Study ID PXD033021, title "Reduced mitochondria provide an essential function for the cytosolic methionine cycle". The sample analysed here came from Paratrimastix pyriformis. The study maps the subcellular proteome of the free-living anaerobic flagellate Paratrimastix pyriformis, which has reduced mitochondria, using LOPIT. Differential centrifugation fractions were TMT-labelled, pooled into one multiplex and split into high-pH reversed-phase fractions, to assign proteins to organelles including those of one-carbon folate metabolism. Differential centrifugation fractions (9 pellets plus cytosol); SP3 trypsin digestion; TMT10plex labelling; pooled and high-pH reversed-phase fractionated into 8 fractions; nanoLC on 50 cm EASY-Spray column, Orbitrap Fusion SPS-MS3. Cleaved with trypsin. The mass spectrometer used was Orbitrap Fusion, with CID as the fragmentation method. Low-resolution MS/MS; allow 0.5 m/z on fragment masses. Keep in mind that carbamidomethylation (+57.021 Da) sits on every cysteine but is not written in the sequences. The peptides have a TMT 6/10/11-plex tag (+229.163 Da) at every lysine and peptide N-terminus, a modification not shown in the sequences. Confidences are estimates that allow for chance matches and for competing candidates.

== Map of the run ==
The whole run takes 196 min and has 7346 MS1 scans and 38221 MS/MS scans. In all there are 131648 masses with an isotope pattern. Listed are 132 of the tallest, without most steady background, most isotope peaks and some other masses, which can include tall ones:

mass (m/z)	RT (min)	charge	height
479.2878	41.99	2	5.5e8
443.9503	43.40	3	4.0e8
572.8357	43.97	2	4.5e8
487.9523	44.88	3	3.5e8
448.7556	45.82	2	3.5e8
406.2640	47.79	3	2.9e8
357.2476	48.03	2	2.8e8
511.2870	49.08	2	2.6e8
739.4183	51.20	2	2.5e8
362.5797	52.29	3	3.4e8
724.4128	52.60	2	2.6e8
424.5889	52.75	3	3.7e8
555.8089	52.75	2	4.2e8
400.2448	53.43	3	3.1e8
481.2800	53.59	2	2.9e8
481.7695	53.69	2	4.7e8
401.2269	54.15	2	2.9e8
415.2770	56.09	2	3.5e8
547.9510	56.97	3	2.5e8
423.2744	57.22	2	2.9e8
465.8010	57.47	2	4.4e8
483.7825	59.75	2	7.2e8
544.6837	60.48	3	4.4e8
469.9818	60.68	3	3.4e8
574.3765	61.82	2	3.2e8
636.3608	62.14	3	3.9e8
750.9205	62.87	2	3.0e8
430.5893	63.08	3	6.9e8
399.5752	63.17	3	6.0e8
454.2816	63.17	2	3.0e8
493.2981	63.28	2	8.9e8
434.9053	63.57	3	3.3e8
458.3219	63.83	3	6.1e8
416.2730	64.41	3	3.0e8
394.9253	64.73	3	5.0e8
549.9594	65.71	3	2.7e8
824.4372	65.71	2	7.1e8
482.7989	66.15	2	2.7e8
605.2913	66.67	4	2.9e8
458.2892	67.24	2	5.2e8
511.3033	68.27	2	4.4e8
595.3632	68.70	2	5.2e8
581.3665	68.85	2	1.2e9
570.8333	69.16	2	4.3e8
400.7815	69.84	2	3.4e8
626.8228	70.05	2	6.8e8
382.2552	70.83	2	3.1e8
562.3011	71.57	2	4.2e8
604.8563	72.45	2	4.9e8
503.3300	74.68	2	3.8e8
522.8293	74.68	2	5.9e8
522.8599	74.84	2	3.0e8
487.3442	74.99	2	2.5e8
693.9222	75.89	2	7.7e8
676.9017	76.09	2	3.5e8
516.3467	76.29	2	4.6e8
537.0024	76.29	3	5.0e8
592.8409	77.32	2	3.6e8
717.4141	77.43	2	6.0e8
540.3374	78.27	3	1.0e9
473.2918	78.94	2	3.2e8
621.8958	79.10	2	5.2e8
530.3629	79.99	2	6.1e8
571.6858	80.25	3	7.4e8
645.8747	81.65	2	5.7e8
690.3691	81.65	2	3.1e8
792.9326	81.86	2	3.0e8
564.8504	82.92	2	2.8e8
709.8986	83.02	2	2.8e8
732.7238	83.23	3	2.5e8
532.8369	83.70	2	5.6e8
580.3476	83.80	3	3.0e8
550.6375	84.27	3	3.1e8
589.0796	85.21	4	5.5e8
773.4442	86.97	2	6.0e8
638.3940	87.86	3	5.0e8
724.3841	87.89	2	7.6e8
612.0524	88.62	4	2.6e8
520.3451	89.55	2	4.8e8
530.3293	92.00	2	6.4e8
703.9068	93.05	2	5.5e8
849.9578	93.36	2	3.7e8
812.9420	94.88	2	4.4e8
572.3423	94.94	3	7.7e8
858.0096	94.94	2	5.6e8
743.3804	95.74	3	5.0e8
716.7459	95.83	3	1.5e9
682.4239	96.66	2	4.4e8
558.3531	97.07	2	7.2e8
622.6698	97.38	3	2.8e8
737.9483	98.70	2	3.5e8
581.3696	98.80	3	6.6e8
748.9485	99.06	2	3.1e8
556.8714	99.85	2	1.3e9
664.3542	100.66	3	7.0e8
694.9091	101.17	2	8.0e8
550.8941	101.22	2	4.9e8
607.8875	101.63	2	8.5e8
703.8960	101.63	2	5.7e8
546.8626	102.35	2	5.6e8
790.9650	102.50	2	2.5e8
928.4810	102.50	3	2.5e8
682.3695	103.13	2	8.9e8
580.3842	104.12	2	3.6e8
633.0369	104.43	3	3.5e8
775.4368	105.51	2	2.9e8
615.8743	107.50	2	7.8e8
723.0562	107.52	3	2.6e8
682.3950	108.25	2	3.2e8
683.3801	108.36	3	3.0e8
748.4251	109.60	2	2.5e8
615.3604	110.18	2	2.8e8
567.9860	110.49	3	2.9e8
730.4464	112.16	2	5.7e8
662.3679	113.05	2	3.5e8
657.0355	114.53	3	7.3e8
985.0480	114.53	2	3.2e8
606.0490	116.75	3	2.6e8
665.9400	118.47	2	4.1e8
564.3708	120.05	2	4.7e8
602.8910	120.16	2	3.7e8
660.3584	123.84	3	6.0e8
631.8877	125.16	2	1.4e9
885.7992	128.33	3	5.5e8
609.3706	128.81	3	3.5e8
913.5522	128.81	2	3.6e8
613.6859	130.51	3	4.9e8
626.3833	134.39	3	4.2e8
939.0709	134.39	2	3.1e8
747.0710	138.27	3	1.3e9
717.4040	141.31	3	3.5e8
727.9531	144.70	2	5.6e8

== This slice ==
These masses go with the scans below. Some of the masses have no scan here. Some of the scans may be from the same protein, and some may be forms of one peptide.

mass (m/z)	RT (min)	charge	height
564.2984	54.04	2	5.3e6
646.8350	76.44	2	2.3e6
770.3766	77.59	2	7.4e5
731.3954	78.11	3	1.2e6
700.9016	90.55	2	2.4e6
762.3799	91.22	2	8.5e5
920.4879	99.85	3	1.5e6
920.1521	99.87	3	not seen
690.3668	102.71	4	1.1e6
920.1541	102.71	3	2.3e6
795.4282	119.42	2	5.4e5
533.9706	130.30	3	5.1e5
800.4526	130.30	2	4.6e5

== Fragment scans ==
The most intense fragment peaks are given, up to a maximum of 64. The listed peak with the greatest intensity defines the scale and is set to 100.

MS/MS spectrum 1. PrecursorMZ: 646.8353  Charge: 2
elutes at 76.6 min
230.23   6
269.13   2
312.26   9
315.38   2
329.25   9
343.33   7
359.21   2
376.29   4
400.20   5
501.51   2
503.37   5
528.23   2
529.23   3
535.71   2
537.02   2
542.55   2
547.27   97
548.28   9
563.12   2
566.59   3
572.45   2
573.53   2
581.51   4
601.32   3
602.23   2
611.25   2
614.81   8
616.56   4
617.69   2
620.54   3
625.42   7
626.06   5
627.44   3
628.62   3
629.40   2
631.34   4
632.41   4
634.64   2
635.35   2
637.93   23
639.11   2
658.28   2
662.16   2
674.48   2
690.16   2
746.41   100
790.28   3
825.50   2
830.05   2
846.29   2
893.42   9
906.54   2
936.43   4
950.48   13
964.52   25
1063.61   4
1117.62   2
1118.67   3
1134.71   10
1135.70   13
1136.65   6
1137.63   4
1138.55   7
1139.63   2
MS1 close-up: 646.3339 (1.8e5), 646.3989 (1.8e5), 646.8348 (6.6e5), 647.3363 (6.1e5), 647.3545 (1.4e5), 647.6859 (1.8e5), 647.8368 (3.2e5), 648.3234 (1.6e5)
Top hit: LCQDFAPGR
Reliability: confident
Also possible: none in contention
Peak identities: y3-NH3 (312.26), a1 (315.38), y3 (329.25), b1 (343.33), y4 (400.20), b2 (503.37), y5 (547.27), y5+i (548.28), b3 (631.34), prec-H2O²⁺ (637.93), b4 (746.41), b5 (893.42), y8 (950.48), b6 (964.52), b8 (1118.67)

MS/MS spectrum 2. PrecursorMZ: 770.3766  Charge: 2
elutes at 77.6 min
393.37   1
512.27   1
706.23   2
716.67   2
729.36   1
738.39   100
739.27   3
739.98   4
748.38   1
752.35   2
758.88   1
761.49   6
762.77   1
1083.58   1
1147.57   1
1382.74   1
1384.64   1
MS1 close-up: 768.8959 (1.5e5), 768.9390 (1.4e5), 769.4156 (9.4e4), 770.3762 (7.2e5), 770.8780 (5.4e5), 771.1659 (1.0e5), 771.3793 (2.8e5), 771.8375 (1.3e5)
Top hit: YFM[Oxidation]TGGSQTFR
Reliability: tentative
Also possible: none in contention
Peak identities: y7 (752.35), prec-H2O²⁺ (761.49)

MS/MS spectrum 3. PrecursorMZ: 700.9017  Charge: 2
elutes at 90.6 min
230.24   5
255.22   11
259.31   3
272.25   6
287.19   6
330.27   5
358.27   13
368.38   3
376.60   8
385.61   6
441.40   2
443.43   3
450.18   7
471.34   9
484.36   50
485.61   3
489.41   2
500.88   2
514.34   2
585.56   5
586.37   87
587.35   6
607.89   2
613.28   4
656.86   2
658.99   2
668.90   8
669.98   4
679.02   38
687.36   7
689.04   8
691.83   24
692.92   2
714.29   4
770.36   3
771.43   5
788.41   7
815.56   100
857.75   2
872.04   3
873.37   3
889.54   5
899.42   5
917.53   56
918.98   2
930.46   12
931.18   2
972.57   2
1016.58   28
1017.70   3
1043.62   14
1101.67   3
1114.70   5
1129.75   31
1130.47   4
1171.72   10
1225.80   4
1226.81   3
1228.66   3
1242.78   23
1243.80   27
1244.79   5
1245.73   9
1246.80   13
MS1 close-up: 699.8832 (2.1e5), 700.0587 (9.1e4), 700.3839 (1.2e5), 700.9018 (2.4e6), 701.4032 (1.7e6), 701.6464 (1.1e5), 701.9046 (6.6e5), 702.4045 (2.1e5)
Top hit: GALDTTEVLPR
Reliability: confident
Also possible: none in contention
Peak identities: y2-NH3 (255.22), a1 (259.31), y2 (272.25), b1 (287.19), a2 (330.27), b2 (358.27), a3 (443.43), b3 (471.34), y4 (484.36), b4 (586.37), b4+i (587.35), b5 (687.36), prec-H2O²⁺ (691.83), b6-H2O (770.36), b6 (788.41), y7 (815.56), a7 (889.54), b7-H2O (899.42), b7 (917.53), y8 (930.46), b8 (1016.58), b8+i (1017.70), y9 (1043.62), a9 (1101.67), y10 (1114.70), b9 (1129.75)

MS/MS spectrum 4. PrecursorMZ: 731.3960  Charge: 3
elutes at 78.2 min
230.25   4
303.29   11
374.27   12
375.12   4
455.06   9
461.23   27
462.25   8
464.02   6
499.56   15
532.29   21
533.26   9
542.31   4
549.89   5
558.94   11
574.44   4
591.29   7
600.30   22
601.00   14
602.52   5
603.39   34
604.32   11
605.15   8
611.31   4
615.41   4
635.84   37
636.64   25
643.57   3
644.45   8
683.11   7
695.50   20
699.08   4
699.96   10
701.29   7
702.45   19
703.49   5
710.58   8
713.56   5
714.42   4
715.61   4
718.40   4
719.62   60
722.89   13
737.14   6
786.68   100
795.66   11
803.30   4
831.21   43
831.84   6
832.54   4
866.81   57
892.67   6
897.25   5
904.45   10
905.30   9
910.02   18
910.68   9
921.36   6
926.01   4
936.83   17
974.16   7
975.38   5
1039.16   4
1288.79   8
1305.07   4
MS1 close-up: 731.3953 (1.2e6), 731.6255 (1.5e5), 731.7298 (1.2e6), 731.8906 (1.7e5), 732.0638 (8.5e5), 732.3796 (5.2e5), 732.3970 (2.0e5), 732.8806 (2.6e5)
Top hit: APATTATTATTATTVAASAGAR
Reliability: fairly confident
Also possible: none in contention
Peak identities: y3 (303.29), y4 (374.27), y4+i (375.12), y5 (461.23), y5+i (462.25), y6 (532.29), y6+i (533.26), b10²⁺ (558.94), b11-H2O²⁺ (600.30), y7 (603.39), y7+i (604.32), b12-H2O²⁺ (635.84), b13²⁺ (695.50), y8 (702.45), y8+i (703.49), b15-H2O²⁺ (786.68), b15²⁺ (795.66), b16²⁺ (831.21), b17²⁺ (866.81), y10 (904.45), b18²⁺ (910.02), b19-H2O²⁺ (936.83), b20²⁺ (974.16), b12 (1288.79)

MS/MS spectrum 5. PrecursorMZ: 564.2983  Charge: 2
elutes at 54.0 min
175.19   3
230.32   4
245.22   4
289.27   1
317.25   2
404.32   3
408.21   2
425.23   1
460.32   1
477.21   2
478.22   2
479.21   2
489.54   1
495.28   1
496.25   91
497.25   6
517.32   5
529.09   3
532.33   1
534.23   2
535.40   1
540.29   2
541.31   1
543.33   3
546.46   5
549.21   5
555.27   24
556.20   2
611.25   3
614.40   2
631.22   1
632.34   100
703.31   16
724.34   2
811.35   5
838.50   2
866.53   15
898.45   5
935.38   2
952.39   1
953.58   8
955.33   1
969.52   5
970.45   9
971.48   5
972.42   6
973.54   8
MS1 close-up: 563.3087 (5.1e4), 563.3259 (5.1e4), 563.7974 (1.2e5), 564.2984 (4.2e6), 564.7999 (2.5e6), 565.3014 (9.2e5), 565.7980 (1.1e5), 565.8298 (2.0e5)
Top hit: SSLDAYSR
Reliability: confident
Also possible: none in contention
Peak identities: y1 (175.19), y2-NH3 (245.22), b1 (317.25), b2 (404.32), y3-NH3 (408.21), y4-H2O (478.22), y4 (496.25), y4+i (497.25), b3 (517.32), prec-H2O²⁺ (555.27), y5 (611.25), b4 (632.34), b5 (703.31), y6 (724.34), y7 (811.35), b6 (866.53), b7 (953.58)

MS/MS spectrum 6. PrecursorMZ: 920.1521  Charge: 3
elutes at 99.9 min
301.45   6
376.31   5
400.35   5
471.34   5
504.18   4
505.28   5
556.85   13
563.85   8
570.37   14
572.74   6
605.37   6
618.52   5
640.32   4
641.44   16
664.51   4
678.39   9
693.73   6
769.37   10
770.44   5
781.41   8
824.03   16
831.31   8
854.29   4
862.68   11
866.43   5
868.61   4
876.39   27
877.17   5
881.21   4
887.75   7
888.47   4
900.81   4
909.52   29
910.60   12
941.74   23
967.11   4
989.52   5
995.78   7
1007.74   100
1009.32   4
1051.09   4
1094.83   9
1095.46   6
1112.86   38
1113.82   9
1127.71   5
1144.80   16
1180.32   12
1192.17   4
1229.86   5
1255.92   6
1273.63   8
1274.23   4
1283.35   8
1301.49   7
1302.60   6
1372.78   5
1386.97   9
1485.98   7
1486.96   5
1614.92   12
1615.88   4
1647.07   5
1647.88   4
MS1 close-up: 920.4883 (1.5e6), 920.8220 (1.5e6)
Top hit: AVAVAQGN[Deamidated]GNPYIEHPEYLEK
Reliability: fairly confident
Also possible: none in contention
Peak identities: b1 (301.45), y1 (376.31), b2 (400.35), b3 (471.34), y2 (505.28), b10²⁺ (556.85), b4 (570.37), b11²⁺ (605.37), y3 (618.52), b5 (641.44), b6 (769.37), b6+i (770.44), y4 (781.41), y11²⁺ (824.03), b15²⁺ (876.39), y12²⁺ (881.21), y13²⁺ (909.52), b8 (941.74), y14²⁺ (967.11), y15²⁺ (995.78), y6 (1007.74), y17²⁺ or b10-H2O (1094.83), b10 (1112.86), b10+i (1113.82), y7 or y18²⁺ (1144.80), y19²⁺ (1180.32), b20²⁺ (1192.17), y20²⁺ (1229.86), y8 (1273.63), b12 (1372.78), y9 (1386.97), b13 (1485.98), b13+i (1486.96), b14 (1614.92), b14+i (1615.88), y11 (1647.07), y11+i (1647.88)

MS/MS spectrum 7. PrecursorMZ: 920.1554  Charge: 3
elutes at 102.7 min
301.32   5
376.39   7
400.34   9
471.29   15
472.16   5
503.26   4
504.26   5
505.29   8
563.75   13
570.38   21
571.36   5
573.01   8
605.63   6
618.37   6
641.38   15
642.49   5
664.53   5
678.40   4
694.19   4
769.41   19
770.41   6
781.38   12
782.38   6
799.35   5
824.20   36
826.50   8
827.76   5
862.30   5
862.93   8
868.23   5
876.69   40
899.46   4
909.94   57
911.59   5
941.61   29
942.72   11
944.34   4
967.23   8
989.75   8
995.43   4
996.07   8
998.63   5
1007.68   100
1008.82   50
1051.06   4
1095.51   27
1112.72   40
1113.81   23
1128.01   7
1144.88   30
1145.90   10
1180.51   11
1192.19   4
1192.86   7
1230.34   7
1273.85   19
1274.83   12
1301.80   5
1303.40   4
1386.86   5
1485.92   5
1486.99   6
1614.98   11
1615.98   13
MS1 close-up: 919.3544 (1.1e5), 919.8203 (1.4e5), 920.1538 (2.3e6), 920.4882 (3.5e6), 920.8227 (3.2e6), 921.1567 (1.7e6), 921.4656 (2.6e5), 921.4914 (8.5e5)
Same precursor as scan 6, but 3 min later. Recurring here: that scan's y6, y8, y9, y11²⁺, y13²⁺, y14²⁺, y15²⁺ and y19²⁺.
Top hit: AVAVAQGN[Deamidated]GNPYIEHPEYLEK
Reliability: fairly confident
Also possible: none in contention
Peak identities: b1 (301.32), y1 (376.39), b2 (400.34), b3 (471.29), b3+i (472.16), y6²⁺ (504.26), y2 (505.29), b4 (570.38), b4+i (571.36), y7²⁺ (573.01), b11²⁺ (605.63), y3 (618.37), b5 (641.38), b5+i (642.49), y9²⁺ (694.19), b6 (769.41), b6+i (770.41), y4 or y19-H2O³⁺ (781.38), y11²⁺ (824.20), b7 (826.50), b15²⁺ (876.69), y13²⁺ (909.94), b8 (941.61), b8+i (942.72), y14²⁺ (967.23), y15²⁺ (995.43), b9 (998.63), y6 (1007.68), y6+i (1008.82), y17²⁺ (1095.51), b10 (1112.72), b10+i (1113.81), y18²⁺ or y7 (1144.88), y19²⁺ (1180.51), b20²⁺ (1192.19), y8 (1273.85), y8+i (1274.83), y9 (1386.86), b13 (1485.92), b14 (1614.98), b14+i (1615.98)

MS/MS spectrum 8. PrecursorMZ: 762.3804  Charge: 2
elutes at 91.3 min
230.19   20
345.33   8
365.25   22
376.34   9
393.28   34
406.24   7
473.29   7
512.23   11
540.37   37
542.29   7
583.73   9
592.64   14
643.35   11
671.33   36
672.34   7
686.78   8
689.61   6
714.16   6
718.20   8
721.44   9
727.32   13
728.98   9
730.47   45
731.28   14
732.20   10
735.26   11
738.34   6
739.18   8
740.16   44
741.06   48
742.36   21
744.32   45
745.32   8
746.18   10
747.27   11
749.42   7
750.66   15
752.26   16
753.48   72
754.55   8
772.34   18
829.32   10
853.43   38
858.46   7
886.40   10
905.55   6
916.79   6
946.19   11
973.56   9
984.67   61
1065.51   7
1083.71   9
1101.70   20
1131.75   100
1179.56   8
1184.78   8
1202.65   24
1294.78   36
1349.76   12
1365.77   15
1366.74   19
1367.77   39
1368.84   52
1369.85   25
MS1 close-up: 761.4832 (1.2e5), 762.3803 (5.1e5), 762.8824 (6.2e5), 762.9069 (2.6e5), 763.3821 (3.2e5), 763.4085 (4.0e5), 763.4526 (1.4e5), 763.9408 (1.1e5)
Top hit: YFMTGGSQTFR
Reliability: confident
Also possible: none in contention
Peak identities: a1 (365.25), b1 (393.28), y3-NH3 (406.24), a2 (512.23), b2 (540.37), a3 (643.35), b3 (671.33), b3+i (672.34), y7 (752.26), prec-H2O²⁺ (753.48), b4 (772.34), b5 (829.32), y8 (853.43), a6 (858.46), b6 (886.40), b7 (973.56), y9 (984.67), b8-H2O (1083.71), b8 (1101.70), y10 (1131.75), b9 (1202.65), b10 (1349.76)

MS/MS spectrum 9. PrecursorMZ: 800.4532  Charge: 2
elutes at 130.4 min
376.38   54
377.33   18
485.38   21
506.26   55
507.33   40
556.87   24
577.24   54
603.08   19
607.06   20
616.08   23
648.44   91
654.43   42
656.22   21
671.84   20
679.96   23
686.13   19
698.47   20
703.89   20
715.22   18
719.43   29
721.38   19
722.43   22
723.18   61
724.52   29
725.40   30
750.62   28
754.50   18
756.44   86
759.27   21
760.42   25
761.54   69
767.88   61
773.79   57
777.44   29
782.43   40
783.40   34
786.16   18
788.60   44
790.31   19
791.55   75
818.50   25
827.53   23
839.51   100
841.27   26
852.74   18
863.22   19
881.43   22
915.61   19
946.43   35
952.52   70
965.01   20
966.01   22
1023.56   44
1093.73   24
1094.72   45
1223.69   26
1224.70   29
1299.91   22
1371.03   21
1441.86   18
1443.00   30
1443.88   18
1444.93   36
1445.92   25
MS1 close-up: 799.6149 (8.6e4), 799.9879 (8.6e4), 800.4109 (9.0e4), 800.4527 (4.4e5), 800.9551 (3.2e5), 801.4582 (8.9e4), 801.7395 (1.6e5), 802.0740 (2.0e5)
Top hit: FEAALGQFMK
Reliability: confident
Also possible: none in contention
Peak identities: y1 (376.38), b2 (506.26), y2 (507.33), b3 (577.24), b4 (648.44), y3 (654.43), b5 (761.54), y4 (782.43), prec-H2O²⁺ (791.55), b6 (818.50), y5 (839.51), b7 (946.43), y6 (952.52), y7 (1023.56), b8 (1093.73), y8 (1094.72), y9 (1223.69), b9 (1224.70)

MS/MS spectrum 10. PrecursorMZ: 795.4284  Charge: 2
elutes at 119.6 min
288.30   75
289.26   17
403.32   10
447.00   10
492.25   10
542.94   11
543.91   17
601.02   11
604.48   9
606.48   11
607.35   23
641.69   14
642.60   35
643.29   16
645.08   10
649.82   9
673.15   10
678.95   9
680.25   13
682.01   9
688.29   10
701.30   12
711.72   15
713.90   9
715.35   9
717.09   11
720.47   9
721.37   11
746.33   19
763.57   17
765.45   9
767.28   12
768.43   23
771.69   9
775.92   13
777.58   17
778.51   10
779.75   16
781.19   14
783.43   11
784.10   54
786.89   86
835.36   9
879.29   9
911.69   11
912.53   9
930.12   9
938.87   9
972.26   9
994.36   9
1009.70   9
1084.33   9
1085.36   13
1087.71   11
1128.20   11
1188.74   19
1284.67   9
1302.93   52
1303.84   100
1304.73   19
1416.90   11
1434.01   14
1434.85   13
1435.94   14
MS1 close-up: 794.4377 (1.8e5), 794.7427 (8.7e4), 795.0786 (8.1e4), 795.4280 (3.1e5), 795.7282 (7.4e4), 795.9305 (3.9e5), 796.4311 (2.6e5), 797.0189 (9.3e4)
Top hit: GPNVNSLFEDLR
Reliability: doubtful
Also possible: none in contention
Peak identities: y2 (288.30), y3 (403.32), b5 (711.72), prec-H2O²⁺ (786.89), b7 (911.69), y10-H2O (1188.74), b10 (1302.93), y11 (1303.84), y11+i (1304.73)

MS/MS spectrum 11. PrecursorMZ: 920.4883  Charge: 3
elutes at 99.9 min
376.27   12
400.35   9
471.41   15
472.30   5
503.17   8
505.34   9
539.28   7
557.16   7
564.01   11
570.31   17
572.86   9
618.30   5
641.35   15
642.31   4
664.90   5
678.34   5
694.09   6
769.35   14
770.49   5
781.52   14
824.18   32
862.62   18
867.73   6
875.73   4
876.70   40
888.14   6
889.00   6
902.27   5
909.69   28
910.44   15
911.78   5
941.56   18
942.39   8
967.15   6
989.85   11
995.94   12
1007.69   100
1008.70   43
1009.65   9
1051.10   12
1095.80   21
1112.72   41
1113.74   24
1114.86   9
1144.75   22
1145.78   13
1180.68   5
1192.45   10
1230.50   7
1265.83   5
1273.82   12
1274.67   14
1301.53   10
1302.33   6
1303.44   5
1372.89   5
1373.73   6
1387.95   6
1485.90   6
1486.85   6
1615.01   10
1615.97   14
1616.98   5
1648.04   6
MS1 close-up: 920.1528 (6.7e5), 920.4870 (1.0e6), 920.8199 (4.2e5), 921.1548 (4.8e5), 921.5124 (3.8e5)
Top hit: AVAVAQGN[Deamidated]GNPYIEHPEYLEK picked at isotope +1
Reliability: fairly confident
Also possible: none in contention
Peak identities: y1 (376.27), b2 (400.35), b3 (471.41), b3+i (472.30), y2 (505.34), b10²⁺ (557.16), b4 (570.31), y7²⁺ (572.86), y3 (618.30), b5 (641.35), b5+i (642.31), y9²⁺ (694.09), b6 (769.35), b6+i (770.49), y4 (781.52), y11²⁺ (824.18), b15²⁺ (876.70), y13²⁺ (909.69), b8 (941.56), b8+i (942.39), y14²⁺ (967.15), b17²⁺ (989.85), y15²⁺ (995.94), y6 (1007.69), y6+i (1008.70), b10 (1112.72), b10+i (1113.74), y7 or y18²⁺ (1144.75), b20²⁺ (1192.45), y8 (1273.82), b12 (1372.89), b13 (1485.90), b13+i (1486.85), b14 (1615.01)

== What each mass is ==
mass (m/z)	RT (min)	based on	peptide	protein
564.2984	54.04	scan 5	SSLDAYSR	Extracellular ribonuclease/nuclease fusion protein (A0ABQ8UPC7)
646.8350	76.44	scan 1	LCQDFAPGR	MmpL efflux pump (A0ABQ8UK02)
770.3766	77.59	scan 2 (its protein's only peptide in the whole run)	YFM[Oxidation]TGGSQTFR (uncertain)	K+ channel tetramerization subfamily protein (A0ABQ8ULB0), if the peptide is right (rests on one peptide)
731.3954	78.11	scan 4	APATTATTATTATTVAASAGAR	Calponin-homology (CH) domain-containing protein (A0ABQ8UG26)
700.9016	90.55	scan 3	GALDTTEVLPR	MmpL efflux pump (A0ABQ8UK02)
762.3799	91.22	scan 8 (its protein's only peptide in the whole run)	YFMTGGSQTFR	K+ channel tetramerization subfamily protein (A0ABQ8ULB0) (rests on one peptide)
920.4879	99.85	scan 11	AVAVAQGN[Deamidated]GNPYIEHPEYLEK picked at isotope +1	Extracellular ribonuclease/nuclease fusion protein (A0ABQ8UPC7)
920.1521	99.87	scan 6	AVAVAQGN[Deamidated]GNPYIEHPEYLEK	Extracellular ribonuclease/nuclease fusion protein (A0ABQ8UPC7)
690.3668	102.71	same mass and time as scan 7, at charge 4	AVAVAQGN[Deamidated]GNPYIEHPEYLEK	Extracellular ribonuclease/nuclease fusion protein (A0ABQ8UPC7)
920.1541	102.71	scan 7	AVAVAQGN[Deamidated]GNPYIEHPEYLEK	Extracellular ribonuclease/nuclease fusion protein (A0ABQ8UPC7)
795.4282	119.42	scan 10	GPNVNSLFEDLR (only a guess)	Calponin-homology (CH) domain-containing protein (A0ABQ8UG26), if the peptide is right
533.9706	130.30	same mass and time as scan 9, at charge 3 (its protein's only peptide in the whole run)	FEAALGQFMK	Vacuolar sorting protein 39/Transforming growth factor beta receptor-associated domain-containing protein (A0ABQ8UZT7) (rests on one peptide)
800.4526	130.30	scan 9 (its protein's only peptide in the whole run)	FEAALGQFMK	Vacuolar sorting protein 39/Transforming growth factor beta receptor-associated domain-containing protein (A0ABQ8UZT7) (rests on one peptide)

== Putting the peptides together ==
- Scans 1 and 3: 2 peptides of MmpL efflux pump (PAPYR_5519, A0ABQ8UK02). These scans cover residues 279-289 and 300-308 of its 772 residues.
- Scans 5, 6, 7 and 11: 2 peptides of Extracellular ribonuclease/nuclease fusion protein (PAPYR_3861, A0ABQ8UPC7). These scans cover residues 159-166 and 229-249 of its 261 residues.